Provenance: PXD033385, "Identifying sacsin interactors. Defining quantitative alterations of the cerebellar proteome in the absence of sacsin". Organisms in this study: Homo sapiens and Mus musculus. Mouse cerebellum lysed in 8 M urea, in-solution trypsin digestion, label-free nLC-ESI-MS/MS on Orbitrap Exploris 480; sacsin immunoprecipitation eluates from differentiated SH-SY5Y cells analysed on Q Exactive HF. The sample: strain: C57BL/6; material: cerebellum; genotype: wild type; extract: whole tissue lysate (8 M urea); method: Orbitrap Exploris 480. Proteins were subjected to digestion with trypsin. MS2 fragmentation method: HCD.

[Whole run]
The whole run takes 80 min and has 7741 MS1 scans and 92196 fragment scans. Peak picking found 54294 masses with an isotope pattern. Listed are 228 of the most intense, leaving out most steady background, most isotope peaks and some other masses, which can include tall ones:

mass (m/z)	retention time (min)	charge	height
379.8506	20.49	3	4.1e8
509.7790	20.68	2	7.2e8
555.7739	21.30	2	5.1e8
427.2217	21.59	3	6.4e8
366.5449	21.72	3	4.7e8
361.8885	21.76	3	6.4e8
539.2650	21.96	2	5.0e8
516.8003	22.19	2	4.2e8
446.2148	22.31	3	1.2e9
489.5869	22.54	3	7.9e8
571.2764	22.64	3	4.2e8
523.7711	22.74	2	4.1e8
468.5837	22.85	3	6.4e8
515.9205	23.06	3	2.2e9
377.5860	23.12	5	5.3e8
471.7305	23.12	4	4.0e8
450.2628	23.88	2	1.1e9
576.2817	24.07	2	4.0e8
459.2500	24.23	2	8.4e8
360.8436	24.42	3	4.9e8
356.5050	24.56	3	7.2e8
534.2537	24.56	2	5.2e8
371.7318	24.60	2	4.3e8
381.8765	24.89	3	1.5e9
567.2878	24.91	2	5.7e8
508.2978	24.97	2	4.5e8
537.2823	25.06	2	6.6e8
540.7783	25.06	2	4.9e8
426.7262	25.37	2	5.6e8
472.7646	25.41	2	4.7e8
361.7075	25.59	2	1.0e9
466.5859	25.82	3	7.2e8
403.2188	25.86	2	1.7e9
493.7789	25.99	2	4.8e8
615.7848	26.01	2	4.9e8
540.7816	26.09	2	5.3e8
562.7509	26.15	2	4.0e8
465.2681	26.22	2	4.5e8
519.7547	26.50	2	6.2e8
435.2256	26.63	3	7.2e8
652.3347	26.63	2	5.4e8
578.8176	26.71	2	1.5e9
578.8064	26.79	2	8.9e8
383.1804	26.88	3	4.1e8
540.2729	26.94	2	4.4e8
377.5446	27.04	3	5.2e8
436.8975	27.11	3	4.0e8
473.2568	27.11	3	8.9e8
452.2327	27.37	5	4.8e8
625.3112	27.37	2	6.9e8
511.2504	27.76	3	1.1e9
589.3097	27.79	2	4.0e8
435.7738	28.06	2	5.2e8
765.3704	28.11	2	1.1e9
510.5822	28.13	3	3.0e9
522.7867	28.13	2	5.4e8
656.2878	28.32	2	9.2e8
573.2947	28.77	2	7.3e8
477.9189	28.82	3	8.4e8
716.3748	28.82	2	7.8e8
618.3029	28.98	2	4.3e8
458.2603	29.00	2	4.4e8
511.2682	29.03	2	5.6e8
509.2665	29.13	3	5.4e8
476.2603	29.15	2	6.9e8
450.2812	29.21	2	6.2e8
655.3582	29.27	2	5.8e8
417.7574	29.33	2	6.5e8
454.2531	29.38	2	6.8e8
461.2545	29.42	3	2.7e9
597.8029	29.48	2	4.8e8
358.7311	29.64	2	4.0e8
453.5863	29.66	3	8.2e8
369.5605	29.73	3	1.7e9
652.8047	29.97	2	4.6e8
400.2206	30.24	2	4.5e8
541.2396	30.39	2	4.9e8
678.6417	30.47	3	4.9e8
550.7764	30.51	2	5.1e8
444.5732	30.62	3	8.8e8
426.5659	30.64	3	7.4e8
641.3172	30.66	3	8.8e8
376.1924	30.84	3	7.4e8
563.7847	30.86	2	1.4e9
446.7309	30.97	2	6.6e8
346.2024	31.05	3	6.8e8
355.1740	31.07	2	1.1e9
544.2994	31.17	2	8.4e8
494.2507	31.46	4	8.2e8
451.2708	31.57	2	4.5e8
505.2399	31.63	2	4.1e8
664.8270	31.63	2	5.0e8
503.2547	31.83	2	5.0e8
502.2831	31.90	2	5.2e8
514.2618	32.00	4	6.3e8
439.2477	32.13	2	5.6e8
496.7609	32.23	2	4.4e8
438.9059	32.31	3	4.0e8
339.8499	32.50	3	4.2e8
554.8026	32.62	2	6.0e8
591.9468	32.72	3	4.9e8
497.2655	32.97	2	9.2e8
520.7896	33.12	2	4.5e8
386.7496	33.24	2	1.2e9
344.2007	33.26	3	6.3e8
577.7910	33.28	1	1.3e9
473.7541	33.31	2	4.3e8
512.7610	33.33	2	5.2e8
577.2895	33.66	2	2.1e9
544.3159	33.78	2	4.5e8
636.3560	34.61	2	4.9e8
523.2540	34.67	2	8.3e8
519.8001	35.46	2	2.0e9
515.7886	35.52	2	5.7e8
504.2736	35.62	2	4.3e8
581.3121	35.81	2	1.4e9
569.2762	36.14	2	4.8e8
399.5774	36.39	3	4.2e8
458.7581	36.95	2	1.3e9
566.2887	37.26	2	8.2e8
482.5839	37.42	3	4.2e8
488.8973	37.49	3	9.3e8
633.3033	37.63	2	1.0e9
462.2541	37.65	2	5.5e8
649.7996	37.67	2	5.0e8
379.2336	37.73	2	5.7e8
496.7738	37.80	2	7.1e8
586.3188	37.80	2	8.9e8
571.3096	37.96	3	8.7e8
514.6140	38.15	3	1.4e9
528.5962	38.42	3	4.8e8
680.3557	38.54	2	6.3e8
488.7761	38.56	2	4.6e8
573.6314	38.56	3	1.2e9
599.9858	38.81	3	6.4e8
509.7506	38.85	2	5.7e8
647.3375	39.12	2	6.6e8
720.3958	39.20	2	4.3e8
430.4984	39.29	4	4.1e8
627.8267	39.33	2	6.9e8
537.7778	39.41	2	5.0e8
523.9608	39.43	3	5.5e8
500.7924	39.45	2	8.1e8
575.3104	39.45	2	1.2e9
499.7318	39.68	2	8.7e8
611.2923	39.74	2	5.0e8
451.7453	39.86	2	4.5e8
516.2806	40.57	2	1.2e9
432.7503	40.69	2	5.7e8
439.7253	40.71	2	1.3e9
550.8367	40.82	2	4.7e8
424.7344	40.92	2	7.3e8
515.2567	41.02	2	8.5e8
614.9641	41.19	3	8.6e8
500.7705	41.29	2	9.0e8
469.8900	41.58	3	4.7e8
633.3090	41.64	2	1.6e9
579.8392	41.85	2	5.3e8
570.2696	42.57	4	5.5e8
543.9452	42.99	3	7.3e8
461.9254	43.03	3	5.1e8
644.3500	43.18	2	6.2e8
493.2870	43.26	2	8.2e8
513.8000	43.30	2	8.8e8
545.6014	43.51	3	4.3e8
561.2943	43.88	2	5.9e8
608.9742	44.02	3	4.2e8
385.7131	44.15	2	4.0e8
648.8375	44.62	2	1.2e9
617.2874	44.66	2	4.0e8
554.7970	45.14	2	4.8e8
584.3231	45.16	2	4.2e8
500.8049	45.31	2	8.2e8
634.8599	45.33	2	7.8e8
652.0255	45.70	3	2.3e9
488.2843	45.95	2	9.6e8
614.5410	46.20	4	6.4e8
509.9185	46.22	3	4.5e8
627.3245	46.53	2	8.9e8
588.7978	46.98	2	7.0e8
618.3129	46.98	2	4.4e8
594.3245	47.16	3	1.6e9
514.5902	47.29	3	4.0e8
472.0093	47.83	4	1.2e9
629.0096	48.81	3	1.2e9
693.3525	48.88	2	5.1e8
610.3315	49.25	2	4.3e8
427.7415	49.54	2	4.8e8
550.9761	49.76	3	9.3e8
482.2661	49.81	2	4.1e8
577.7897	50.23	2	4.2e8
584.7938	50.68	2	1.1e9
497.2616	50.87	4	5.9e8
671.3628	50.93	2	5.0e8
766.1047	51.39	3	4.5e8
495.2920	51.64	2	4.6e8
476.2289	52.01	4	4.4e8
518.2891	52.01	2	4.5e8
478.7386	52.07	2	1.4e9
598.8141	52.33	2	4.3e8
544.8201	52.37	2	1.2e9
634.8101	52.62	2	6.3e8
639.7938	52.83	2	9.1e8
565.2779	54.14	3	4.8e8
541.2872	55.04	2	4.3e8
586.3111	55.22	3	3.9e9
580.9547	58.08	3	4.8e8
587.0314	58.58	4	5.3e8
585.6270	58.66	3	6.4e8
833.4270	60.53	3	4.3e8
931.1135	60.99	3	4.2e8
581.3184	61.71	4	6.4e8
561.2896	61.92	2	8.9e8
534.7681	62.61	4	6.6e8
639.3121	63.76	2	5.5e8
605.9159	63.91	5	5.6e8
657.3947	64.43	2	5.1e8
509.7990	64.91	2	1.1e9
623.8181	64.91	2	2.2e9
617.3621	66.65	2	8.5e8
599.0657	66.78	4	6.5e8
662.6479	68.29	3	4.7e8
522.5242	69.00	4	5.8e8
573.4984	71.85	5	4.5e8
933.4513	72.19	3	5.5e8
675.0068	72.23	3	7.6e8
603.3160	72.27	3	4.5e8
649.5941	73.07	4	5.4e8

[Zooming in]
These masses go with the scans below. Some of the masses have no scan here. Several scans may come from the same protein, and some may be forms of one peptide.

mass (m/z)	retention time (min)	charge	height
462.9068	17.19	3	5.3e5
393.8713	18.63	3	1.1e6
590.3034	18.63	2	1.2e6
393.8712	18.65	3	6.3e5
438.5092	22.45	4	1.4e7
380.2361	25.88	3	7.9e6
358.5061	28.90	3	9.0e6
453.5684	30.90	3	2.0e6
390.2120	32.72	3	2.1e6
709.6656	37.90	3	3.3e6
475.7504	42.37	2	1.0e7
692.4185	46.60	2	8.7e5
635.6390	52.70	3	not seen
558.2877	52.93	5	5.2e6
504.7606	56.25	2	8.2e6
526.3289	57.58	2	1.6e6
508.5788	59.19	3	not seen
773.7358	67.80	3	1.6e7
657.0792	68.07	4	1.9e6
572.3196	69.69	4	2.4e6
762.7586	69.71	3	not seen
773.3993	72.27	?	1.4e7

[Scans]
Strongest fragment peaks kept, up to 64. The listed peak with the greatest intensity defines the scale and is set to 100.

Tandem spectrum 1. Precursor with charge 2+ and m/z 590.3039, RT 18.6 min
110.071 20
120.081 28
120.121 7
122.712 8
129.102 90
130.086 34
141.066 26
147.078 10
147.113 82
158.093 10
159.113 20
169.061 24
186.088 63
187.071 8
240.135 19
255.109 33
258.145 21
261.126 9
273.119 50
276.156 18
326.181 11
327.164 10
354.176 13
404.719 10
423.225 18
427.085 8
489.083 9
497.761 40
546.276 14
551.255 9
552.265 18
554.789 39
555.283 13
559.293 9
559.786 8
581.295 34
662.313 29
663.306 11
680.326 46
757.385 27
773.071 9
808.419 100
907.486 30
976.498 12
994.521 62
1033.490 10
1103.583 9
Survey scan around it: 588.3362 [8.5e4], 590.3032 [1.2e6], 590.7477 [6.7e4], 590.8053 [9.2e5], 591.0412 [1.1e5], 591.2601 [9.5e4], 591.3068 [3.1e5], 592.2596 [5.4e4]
Labelled peaks:
y1	147.113
y2	276.156
y3	423.225
y4	552.265
y5	680.326
y6	808.419
y6++	404.719
y7	907.486
y8	994.521
y8++	497.761
y9++	554.789
b2	186.088
b3	273.119
b7	757.385
b9	1033.490
y1-H2O	129.102
y1-NH3	130.086
y2-H2O	258.145
y5-H2O	662.313
y5-NH3	663.306
y8-H2O	976.498
y9-NH3++	546.276
b2-NH3	169.061
b3-H2O	255.109
b4-H2O	354.176
a2	158.093
p-H2O++	581.295
Imm-F	120.081
Sequence: ANSVKQEFEK [0.99]

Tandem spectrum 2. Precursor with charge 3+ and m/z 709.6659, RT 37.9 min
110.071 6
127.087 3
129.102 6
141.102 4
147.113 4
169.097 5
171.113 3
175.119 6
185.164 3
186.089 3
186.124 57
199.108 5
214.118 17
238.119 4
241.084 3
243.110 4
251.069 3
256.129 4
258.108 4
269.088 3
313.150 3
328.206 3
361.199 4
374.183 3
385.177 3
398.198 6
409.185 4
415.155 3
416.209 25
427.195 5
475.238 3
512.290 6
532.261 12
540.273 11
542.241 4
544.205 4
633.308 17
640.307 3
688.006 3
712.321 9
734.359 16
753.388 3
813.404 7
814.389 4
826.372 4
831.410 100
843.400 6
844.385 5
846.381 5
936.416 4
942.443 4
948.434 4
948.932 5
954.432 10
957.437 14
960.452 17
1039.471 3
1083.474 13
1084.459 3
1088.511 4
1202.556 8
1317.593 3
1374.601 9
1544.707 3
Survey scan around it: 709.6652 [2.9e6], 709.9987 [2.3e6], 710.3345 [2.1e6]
Labelled peaks:
y1	175.119
y2	361.199
y3	475.238
y4	532.261
y5	633.308
y6	734.359
y7	831.410
y7++	416.209
y8	960.452
y9	1088.511
y11	1202.556
y12	1317.593
y13	1374.601
y15	1544.707
y20++	957.437
b2	214.118
b4	398.198
b8	640.307
b9	753.388
b13	1039.471
y7-H2O	813.404
y7-NH3	814.389
y8-H2O	942.443
y20-H2O++	948.434
y20-NH3++	948.932
a2	186.124
GI internal	171.113
GQ internal	186.089
PT internal	199.108
PSA-H2O internal	238.119
GGQ internal	243.110
PSA internal	256.129
QE internal	258.108
PSAG internal	313.150
PSAGGG internal	427.195
Sequence: NVPSAGGGIGDGGQEPTTGNWR [0.99]

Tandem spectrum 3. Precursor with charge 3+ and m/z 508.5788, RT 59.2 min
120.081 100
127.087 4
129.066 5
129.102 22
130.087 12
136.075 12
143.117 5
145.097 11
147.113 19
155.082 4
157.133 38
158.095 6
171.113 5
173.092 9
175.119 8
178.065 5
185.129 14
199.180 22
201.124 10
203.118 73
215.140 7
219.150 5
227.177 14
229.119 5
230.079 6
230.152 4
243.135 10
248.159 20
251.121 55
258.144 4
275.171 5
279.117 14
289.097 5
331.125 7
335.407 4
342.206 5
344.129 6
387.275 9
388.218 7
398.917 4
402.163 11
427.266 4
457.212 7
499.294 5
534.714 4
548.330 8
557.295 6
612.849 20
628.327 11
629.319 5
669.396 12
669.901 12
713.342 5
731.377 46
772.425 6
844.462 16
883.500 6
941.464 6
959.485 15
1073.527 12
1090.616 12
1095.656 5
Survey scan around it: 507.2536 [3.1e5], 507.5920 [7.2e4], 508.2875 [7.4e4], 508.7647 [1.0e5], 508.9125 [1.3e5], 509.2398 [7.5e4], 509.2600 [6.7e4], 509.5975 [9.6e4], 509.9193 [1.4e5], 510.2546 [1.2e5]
Labelled peaks:
y1	147.113
y2	275.171
y6	731.377
y7	844.462
y8	959.485
y9	1073.527
b2	279.117
y1-H2O	129.102
y1-NH3	130.087
y2-NH3	258.144
y4-H2O	499.294
a2	251.121
TND internal	331.125
MT(-h2o)E internal	344.129
ATND internal	402.163
LMT(-h2o)E internal	457.212
Imm-F	120.081
Sequence: FMATNDLMT(-h2o)ELQK [0.55] / FMATNDLMTE(-h2o)LQK [0.35]
Positional isomers that this scan does not fully resolve.

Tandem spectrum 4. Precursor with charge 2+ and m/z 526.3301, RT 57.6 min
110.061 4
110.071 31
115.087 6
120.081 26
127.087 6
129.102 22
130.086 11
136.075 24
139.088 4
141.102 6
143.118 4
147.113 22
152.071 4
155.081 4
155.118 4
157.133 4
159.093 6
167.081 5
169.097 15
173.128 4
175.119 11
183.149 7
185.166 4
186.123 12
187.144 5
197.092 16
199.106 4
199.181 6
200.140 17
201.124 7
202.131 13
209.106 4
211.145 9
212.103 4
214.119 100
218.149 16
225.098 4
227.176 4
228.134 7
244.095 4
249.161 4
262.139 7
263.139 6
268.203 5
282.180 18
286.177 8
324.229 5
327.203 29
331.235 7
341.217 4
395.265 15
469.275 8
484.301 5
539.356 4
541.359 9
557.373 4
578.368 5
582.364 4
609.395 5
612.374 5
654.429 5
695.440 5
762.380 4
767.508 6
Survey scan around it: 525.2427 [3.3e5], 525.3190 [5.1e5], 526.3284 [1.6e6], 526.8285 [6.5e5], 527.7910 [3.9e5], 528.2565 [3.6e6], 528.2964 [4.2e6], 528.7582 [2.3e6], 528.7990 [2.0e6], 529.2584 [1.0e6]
Labelled peaks: -
Sequence: not identified

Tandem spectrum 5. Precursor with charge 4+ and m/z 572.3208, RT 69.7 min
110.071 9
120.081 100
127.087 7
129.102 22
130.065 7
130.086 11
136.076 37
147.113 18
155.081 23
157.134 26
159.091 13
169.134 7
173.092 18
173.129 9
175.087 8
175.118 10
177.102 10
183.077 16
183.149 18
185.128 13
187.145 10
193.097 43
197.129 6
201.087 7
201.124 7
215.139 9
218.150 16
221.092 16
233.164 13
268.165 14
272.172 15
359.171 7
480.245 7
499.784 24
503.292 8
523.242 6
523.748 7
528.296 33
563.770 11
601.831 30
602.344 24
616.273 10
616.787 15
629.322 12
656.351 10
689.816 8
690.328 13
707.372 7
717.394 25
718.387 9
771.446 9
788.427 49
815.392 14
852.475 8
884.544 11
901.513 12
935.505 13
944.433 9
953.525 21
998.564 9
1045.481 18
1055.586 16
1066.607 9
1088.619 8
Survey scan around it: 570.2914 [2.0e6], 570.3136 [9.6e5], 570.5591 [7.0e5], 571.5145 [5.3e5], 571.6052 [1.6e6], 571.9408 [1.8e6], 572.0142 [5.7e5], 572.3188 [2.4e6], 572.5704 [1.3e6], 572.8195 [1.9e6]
Labelled peaks:
y1	147.113
y4	503.292
y6	717.394
y7	788.427
y8	901.513
y9	998.564
y9++	499.784
y10	1055.586
y10++	528.296
y11++	601.831
b2	201.087
y1-H2O	129.102
y1-NH3	130.086
b2-H2O	183.077
b6-H2O	656.351
b8-H2O	852.475
b9-H2O	953.525
b10-H2O	1066.607
a2	173.092
GP-CO internal	127.087
GP internal	155.081
IA-CO internal	157.134
PV-CO internal	169.134
VT-CO internal	173.129
IA internal	185.128
TI-CO internal	187.145
PV internal	197.129
VT internal	201.124
TI internal	215.139
GPI internal	268.165
Imm-F	120.081
Sequence: EAGFLRPVTIFGPIADVAREK [0.90]

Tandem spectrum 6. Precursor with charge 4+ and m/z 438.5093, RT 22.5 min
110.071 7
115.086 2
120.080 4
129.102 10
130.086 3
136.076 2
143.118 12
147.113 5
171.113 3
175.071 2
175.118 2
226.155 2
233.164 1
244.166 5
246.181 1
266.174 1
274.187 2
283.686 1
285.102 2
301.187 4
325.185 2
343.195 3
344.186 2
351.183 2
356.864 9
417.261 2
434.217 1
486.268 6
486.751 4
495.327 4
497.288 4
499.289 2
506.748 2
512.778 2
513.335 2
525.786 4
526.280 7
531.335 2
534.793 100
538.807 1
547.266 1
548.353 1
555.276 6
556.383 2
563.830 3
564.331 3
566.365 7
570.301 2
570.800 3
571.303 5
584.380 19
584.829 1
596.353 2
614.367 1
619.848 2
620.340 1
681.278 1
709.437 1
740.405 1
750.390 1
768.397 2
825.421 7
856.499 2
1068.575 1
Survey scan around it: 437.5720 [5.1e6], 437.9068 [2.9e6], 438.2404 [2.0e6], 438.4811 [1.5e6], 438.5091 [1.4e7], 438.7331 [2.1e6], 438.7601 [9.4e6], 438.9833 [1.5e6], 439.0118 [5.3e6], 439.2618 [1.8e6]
Labelled peaks:
y1	147.113
y2	244.166
y3	301.187
y5	499.289
y7++	344.186
y9++	486.268
y10	1068.575
y10++	534.793
y10+++	356.864
y12++	619.848
b5	513.335
b6	584.380
y1-H2O	129.102
y1-NH3	130.086
y2-H2O	226.155
y10-H2O++	525.786
y10-NH3++	526.280
b5-H2O	495.327
b6-H2O	566.365
b6-H2O++	283.686
a6	556.383
IG-CO internal	143.118
IG internal	171.113
VPQ internal	325.185
IGTA internal	343.195
PQRTS internal	570.301
Sequence: KLIGTAVPQRTSPTGPK [0.99]

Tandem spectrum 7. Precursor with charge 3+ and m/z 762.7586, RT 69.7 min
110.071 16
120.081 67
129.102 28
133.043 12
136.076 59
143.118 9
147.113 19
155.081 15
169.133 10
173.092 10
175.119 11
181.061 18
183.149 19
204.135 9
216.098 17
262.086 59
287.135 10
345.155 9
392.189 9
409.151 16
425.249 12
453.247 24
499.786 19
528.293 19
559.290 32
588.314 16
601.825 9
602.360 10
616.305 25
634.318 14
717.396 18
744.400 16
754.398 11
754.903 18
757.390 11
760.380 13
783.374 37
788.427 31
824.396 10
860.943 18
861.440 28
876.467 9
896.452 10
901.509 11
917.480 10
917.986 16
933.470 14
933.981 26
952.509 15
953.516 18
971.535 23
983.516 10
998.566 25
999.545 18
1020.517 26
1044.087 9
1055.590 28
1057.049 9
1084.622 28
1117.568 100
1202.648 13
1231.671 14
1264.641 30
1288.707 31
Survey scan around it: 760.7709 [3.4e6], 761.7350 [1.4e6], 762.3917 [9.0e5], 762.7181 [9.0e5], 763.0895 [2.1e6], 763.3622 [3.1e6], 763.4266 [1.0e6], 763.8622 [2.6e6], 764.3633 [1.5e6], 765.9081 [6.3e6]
The same neutral mass as scan 5, in a different charge state and at about the same time. Recurring here: scan 5's y6, y7, y8, y9, y9++, y10, y10++ and y11++.
Labelled peaks:
y1	147.113
y5	602.360
y6	717.396
y7	788.427
y8	901.509
y9	998.566
y9++	499.786
y10	1055.590
y10++	528.293
y11	1202.648
y11++	601.825
b9	971.535
b10	1084.622
b11	1231.671
b12	1288.707
y1-H2O	129.102
b7-NH3	754.398
b9-H2O	953.516
a2	173.092
Imm-F	120.081
Sequence: EAGFLRPVTIFGPIADVAREK [0.90]

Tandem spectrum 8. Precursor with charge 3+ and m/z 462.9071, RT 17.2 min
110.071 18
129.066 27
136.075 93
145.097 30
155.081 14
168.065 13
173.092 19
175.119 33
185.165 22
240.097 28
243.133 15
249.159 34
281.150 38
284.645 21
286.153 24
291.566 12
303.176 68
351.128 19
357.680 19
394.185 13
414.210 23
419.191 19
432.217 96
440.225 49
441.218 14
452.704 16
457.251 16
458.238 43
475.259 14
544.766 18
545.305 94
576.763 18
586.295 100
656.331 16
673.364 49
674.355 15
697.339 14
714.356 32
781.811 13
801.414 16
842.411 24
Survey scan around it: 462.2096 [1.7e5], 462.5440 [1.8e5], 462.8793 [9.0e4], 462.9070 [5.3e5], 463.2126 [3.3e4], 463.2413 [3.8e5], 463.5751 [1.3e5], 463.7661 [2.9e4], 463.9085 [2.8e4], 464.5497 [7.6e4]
Labelled peaks:
y1	175.119
y2	303.176
y3	432.217
y4	545.305
y5	673.364
y6	801.414
b2	286.153
b4	458.238
b5	586.295
b6	714.356
b6++	357.680
b7	842.411
y3-H2O	414.210
y5-NH3	656.331
b4-H2O	440.225
b4-NH3	441.218
b5-H2O++	284.645
b6-NH3	697.339
TA-CO internal	145.097
TA-H2O internal	155.081
TA internal	173.092
LE internal	243.133
RTAQ internal	457.251
Sequence: ERTAQQQLEQR [0.99]

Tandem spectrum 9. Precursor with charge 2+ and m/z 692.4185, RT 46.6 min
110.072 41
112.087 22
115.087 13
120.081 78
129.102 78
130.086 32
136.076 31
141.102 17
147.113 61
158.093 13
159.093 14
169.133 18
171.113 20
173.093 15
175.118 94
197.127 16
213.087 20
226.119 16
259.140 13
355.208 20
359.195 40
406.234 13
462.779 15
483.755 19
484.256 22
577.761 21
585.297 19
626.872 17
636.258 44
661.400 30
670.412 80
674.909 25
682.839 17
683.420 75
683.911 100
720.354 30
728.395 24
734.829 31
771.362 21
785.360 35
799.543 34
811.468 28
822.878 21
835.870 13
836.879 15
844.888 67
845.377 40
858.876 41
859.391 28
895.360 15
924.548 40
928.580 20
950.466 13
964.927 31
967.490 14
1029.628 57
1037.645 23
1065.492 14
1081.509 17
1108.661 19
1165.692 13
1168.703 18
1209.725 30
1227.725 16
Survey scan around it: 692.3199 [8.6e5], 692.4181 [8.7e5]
Labelled peaks:
y1	175.118
y7	799.543
y8	928.580
y9	1029.628
b3	355.208
b5	585.297
b7	811.468
b7++	406.234
b8	924.548
b8++	462.779
b9	1037.645
b10	1108.661
b11	1209.725
y1-NH3	158.093
y2-NH3	259.140
y10-NH3	1168.703
a2	171.113
p-H2O++	683.420
p-NH3++	683.911
Imm-R-NH3	112.087
Sequence: PTRTEIIILATR [0.99]

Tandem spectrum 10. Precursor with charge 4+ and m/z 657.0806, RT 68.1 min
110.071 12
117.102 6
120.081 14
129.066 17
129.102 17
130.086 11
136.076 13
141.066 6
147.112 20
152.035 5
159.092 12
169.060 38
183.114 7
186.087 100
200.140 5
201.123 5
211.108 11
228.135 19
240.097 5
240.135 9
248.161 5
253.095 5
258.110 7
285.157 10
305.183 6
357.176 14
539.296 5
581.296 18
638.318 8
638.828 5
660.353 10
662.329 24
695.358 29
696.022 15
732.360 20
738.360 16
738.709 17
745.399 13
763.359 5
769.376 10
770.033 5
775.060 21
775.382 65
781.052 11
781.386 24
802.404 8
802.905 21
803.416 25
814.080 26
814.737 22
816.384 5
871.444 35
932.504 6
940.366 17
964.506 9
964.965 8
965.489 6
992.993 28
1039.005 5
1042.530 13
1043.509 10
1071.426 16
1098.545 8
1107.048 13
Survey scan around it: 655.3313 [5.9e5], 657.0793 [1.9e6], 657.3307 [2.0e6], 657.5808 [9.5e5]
Labelled peaks:
y1	147.112
y2	248.161
y3	305.183
y13++	660.353
y15++	745.399
y16++	802.905
y17++	871.444
y17+++	581.296
y19++	992.993
y19+++	662.329
y20++	1042.530
y20+++	695.358
y21++	1107.048
y21+++	738.360
y22+++	781.052
y23+++	814.080
b2	186.087
b3	285.157
b20++	1039.005
y1-H2O	129.102
y1-NH3	130.086
y4-NH3++	201.123
y8-H2O	732.360
y21-NH3++	1098.545
b2-NH3	169.060
AG internal	129.066
QV-CO internal	200.140
QV internal	228.135
QE-H2O internal	240.097
HD internal	253.095
QE internal	258.110
VQE internal	357.176
Imm-H	110.071
Imm-W	159.092
y22+++ isotope	781.386
Sequence: GQVQEVGWHDVAGWLGRGGSMLGTK [0.99]

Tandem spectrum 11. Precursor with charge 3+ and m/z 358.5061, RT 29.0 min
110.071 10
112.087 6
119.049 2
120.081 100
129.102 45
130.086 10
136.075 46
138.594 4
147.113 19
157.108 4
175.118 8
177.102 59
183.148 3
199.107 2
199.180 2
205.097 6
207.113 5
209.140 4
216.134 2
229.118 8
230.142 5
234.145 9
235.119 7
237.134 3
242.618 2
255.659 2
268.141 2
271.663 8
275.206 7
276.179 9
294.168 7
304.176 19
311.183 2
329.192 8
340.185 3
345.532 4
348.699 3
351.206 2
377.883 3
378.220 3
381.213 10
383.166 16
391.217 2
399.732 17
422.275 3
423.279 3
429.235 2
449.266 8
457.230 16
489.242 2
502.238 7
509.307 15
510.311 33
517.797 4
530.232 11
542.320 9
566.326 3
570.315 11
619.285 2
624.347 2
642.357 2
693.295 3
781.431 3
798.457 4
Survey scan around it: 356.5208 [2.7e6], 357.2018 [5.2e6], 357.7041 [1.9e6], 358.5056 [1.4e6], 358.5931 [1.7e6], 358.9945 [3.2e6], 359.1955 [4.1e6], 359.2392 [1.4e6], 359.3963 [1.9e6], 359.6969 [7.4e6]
Labelled peaks:
y1	147.113
y2	234.145
y3	381.213
b2	268.141
b3	383.166
b4	530.232
b5	693.295
y1-H2O	129.102
y1-NH3	130.086
y2-H2O	216.134
a4	502.238
Imm-R-NH3	112.087
Imm-F	120.081
Imm-Y	136.075
Sequence: E(-h2o)RDFYFSK [0.50] / ERD(-h2o)FYFSK [0.35]
Positional isomers that this scan does not fully resolve.

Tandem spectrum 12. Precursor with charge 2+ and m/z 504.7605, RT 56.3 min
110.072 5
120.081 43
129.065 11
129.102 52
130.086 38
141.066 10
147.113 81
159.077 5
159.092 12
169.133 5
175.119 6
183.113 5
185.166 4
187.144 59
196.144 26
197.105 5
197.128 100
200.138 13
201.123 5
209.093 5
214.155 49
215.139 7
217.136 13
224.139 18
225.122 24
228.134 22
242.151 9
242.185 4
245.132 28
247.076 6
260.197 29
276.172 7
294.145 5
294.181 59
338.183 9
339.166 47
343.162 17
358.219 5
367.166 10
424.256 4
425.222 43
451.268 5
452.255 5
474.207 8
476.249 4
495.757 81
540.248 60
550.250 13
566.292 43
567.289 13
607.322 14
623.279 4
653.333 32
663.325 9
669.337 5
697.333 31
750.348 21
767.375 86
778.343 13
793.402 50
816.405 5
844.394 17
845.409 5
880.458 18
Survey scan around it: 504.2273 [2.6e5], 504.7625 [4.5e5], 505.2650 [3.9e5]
Labelled peaks:
y1	147.113
y2	294.181
y3	425.222
y4	540.248
y5	653.333
y6	767.375
y7	880.458
b2	242.151
y1-H2O	129.102
y1-NH3	130.086
y2-H2O	276.172
y6-NH3	750.348
b2-H2O	224.139
b2-NH3	225.122
b3-H2O	338.183
b3-NH3	339.166
b4-H2O	451.268
b5-H2O	566.292
b6-H2O	697.333
b7-H2O	844.394
a2	214.155
p-H2O++	495.757
LN-CO internal	200.138
LN internal	228.134
DM internal	247.076
NLD internal	343.162
Imm-F	120.081
Sequence: QLNLDMFK [0.99]

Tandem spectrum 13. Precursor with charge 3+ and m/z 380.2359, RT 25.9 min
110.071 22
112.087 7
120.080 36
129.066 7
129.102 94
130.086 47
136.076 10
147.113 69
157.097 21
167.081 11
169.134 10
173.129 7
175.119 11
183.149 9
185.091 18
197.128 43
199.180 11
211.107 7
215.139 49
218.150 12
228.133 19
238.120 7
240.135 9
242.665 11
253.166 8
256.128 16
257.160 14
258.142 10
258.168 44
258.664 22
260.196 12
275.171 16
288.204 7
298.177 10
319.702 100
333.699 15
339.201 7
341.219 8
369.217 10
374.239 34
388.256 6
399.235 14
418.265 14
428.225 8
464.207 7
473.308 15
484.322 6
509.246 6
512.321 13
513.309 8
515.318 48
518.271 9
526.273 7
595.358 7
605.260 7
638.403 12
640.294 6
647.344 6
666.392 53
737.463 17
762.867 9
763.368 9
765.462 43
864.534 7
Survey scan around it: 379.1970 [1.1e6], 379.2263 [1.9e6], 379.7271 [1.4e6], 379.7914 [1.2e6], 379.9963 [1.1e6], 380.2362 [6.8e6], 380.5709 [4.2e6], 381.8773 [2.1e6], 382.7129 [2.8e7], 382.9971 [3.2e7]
Labelled peaks:
y1	147.113
y2	275.171
y3	374.239
y4	473.308
y9++	513.309
b3	399.235
b4	512.321
b5	595.358
b6	666.392
b6++	333.699
b7	765.462
b8	864.534
y1-H2O	129.102
y1-NH3	130.086
y2-H2O	257.160
y2-NH3	258.142
b2-NH3	253.166
a4	484.322
a7	737.463
Imm-R-NH3	112.087
Sequence: IRELT(-h2o)AVVQK [0.90]

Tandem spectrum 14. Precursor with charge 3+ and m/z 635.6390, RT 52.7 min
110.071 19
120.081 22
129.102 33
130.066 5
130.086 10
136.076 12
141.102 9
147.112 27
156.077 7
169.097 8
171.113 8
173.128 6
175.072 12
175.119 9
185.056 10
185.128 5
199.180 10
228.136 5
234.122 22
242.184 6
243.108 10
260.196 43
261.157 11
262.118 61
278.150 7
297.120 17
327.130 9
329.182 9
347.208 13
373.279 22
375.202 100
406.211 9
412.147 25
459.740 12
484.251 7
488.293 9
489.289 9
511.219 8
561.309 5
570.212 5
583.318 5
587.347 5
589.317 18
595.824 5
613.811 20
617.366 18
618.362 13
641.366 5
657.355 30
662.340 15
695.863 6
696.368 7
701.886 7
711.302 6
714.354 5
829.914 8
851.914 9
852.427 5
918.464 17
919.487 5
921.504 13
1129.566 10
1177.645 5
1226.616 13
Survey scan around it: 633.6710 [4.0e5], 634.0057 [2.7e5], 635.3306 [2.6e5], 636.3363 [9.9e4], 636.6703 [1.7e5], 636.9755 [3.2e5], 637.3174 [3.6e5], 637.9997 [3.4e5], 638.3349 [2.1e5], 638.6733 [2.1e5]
Labelled peaks:
y1	147.112
y2	261.157
y8	918.464
y8++	459.740
y10	1129.566
y11	1226.616
y11++	613.811
y12++	662.340
b3	297.120
b4	412.147
b5	511.219
y1-H2O	129.102
y1-NH3	130.086
IFN internal	375.202
PPPN internal	406.211
Imm-F	120.081
Sequence: (pyro)-QGQDVAPPPNPGDQIFNK [0.99]

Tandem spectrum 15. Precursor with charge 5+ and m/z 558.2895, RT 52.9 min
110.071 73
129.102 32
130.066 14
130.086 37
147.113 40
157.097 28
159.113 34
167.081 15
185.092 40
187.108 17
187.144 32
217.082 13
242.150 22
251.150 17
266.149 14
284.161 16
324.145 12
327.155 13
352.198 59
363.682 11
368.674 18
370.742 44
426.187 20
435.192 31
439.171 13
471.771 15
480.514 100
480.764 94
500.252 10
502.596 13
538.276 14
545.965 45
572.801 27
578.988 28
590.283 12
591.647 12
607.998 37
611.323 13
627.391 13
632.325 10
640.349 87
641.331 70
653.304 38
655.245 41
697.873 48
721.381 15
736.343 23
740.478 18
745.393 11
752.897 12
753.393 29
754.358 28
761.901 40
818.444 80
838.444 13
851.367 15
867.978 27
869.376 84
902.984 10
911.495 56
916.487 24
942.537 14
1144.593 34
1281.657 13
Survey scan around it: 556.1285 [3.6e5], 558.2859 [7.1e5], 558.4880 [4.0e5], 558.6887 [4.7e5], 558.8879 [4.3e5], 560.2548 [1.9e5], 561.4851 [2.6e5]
Labelled peaks:
y1	147.113
y6	627.391
y7	740.478
y7++	370.742
y9	942.537
y9++	471.771
y11	1144.593
y11++	572.801
y12	1281.657
y12++	641.331
y13++	697.873
y14++	761.901
y15++	818.444
y15+++	545.965
y16++	867.978
y16+++	578.988
y17++	911.495
y17+++	607.998
y18+++	640.349
b3	352.198
b4	538.276
b5	653.304
b5++	327.155
b6	754.358
b7	869.376
b7++	435.192
y1-H2O	129.102
y1-NH3	130.086
y12-H2O++	632.325
y14-H2O++	752.897
y14-NH3++	753.393
y17-NH3++	902.984
b6-H2O	736.343
b6-H2O++	368.674
b7-H2O	851.367
b7-H2O++	426.187
a2	187.144
PS-CO internal	157.097
SV-CO internal	159.113
PS-H2O internal	167.081
PS internal	185.092
SV internal	187.108
DT internal	217.082
LQ internal	242.150
LH internal	251.150
PSV-H2O internal	266.149
PSV internal	284.161
HW internal	324.145
HWD internal	439.171
Imm-H	110.071
Sequence: TLHWDTDPSVLQLHSDSDLGRGPIK [0.90]

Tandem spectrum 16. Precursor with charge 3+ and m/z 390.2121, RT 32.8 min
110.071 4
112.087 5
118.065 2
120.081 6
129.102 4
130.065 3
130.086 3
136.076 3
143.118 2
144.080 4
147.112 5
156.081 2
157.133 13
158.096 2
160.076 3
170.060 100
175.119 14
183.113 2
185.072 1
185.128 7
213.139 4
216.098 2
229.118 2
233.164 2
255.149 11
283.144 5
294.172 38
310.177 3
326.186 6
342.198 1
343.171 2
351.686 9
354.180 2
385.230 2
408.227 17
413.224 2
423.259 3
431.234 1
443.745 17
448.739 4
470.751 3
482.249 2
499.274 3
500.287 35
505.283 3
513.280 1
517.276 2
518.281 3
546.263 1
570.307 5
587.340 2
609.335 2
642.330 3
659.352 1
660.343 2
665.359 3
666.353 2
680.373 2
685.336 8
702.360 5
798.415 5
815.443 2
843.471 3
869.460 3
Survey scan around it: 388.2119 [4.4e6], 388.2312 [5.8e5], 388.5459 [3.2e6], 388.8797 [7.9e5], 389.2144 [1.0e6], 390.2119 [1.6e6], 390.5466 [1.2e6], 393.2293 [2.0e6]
Labelled peaks: -
Sequence: unassigned

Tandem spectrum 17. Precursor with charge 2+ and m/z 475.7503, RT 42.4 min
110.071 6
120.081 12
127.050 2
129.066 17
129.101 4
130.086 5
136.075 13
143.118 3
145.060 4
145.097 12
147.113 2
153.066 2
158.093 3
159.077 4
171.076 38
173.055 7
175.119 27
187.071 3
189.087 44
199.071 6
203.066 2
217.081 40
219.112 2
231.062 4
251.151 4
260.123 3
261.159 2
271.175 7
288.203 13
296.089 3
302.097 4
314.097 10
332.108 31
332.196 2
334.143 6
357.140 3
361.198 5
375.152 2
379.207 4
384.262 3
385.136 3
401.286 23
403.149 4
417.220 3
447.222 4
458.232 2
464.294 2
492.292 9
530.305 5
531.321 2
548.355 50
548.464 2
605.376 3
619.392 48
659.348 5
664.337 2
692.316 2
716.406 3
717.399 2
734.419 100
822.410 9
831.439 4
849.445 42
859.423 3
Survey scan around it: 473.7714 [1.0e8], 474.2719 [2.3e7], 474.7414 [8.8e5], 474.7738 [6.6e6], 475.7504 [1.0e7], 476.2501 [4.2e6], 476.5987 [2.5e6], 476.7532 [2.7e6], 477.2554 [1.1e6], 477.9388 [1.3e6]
Labelled peaks:
y1	175.119
y2	288.203
y3	401.286
y4	548.355
y5	619.392
y6	734.419
y7	849.445
b2	217.081
b3	332.108
b4	403.149
y1-NH3	158.093
y2-NH3	271.175
y3-NH3	384.262
y6-H2O	716.406
y6-NH3	717.399
y7-H2O	831.439
b2-H2O	199.071
b3-H2O	314.097
b4-H2O	385.136
a2	189.087
a4	375.152
DA-CO internal	159.077
DA internal	187.071
DD-CO internal	203.066
AF internal	219.112
DD internal	231.062
FI internal	261.159
DDA internal	302.097
AFI internal	332.196
DAFI internal	447.222
Imm-F	120.081
Sequence: TDDAFILR [0.99]

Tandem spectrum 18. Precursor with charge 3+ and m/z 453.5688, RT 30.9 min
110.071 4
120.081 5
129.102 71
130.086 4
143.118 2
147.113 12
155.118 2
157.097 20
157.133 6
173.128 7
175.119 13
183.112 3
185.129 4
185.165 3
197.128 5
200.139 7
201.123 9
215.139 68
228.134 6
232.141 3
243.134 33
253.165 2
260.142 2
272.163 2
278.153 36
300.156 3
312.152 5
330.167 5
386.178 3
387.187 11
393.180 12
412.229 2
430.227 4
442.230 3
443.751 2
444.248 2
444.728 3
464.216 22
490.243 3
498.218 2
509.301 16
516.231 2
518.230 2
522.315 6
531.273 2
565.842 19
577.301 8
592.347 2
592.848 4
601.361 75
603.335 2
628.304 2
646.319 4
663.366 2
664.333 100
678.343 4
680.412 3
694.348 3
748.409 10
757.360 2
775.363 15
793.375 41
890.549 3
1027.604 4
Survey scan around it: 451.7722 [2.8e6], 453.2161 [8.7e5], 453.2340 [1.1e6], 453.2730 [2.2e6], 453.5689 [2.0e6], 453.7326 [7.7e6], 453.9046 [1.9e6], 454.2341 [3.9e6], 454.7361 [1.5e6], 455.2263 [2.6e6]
Labelled peaks:
y1	147.113
y5	603.335
b3	386.178
b5	628.304
y1-H2O	129.102
y1-NH3	130.086
Sequence: DNRIEQLDEVK [0.90]
Likely interfering peptide: LESIADMK/2 at m/z 453.73, with b2 243.134, y2 278.153, b3 330.167, y3 393.180, y4 464.216, y5 577.301, y6 664.333, y7 793.375

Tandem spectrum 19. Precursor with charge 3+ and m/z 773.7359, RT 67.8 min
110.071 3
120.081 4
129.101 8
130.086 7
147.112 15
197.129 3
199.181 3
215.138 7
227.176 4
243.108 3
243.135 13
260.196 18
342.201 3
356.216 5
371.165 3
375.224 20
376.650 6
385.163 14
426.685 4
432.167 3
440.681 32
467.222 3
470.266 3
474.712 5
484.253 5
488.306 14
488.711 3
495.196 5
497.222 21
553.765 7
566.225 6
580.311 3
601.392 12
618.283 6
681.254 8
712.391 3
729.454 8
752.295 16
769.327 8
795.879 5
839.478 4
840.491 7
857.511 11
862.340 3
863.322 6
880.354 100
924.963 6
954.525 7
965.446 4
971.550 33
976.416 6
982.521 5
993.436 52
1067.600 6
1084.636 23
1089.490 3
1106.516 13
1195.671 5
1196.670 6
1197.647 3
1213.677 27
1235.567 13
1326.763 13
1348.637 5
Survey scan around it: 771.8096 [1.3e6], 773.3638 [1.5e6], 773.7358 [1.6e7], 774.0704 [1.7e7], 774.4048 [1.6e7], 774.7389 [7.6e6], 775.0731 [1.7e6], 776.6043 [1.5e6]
Labelled peaks:
y1	147.112
y2	260.196
y3	375.224
y4	488.306
y5	601.392
y6	729.454
y7	857.511
y8	971.550
y9	1084.636
y10	1213.677
y11	1326.763
b5	495.196
b6	566.225
b7	681.254
b8	752.295
b8++	376.650
b9	880.354
b9++	440.681
b10	993.436
b10++	497.222
b11	1106.516
b11++	553.765
b12	1235.567
b12++	618.283
b13	1348.637
b15++	795.879
y1-H2O	129.101
y1-NH3	130.086
y8-NH3	954.525
y9-NH3	1067.600
y10-H2O	1195.671
b9-H2O	862.340
b9-NH3	863.322
b9-NH3++	432.167
b10-NH3	976.416
b10-NH3++	488.711
b11-NH3	1089.490
a10	965.446
IL-CO internal	199.181
LE-CO internal	215.138
IL internal	227.176
NQ internal	243.108
LE internal	243.135
LLD internal	342.201
ILE internal	356.216
NQQ internal	371.165
LNQQ internal	484.253
Imm-H	110.071
y10-H2O isotope	1196.670
Sequence: NGGHEADAQILELNQQLLDLK [0.99]

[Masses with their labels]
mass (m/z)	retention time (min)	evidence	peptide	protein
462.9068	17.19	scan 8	ERTAQQQLEQR	Ermn
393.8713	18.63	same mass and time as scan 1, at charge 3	ANSVKQEFEK	Cand1
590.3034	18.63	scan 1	ANSVKQEFEK	Cand1
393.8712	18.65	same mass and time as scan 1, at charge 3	ANSVKQEFEK	Cand1
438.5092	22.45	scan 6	KLIGTAVPQRTSPTGPK	Mapre3
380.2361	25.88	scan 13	IRELT(-h2o)AVVQK	Rps3
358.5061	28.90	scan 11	E(-h2o)RDFYFSK (site uncertain)	Mapre3
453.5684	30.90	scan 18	DNRIEQLDEVK	Nisch
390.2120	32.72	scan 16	unlabelled	-
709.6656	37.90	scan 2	NVPSAGGGIGDGGQEPTTGNWR	Dnm1l
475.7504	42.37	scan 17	TDDAFILR	Clvs1 (or a close relative)
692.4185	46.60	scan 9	PTRTEIIILATR	Rps3
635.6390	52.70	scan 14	(pyro)-QGQDVAPPPNPGDQIFNK	Mapre3
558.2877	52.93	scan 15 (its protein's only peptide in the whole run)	TLHWDTDPSVLQLHSDSDLGRGPIK	DYNC1I2 (rests on one peptide)
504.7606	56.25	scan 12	QLNLDMFK	Clvs1
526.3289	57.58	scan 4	unlabelled	-
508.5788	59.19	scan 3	FMATNDLMT(-h2o)ELQK (site uncertain)	Cand1
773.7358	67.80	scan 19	NGGHEADAQILELNQQLLDLK	Mapre3
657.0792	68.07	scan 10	GQVQEVGWHDVAGWLGRGGSMLGTK	Pfkl
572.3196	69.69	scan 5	EAGFLRPVTIFGPIADVAREK	Tjp1
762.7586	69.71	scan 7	EAGFLRPVTIFGPIADVAREK	Tjp1
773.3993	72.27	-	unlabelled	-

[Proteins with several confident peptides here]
- Scans 1 and 3: 2 peptides of Cullin-associated NEDD8-dissociated protein 1 (Cand1, Q6ZQ38). These scans cover residues 24-36 and 1159-1168 of its 1230 residues.
- Scans 6, 11, 14 and 19: 4 peptides of Microtubule-associated protein RP/EB family member 3 (Mapre3, Q6PER3). These scans cover residues 131-148, 151-167, 193-213 and 222-229 of its 281 residues.
- Scans 9 and 13: 2 peptides of Small ribosomal subunit protein uS3 (Rps3, P62908). These scans cover residues 43-54 and 66-75 of its 243 residues.
- Scans 12 and 17: 2 peptides of Clavesin-1 (Clvs1, Q9D4C9). These scans cover residues 71-78 and 102-109 of its 354 residues. 1 of the peptides could also come from a close relative.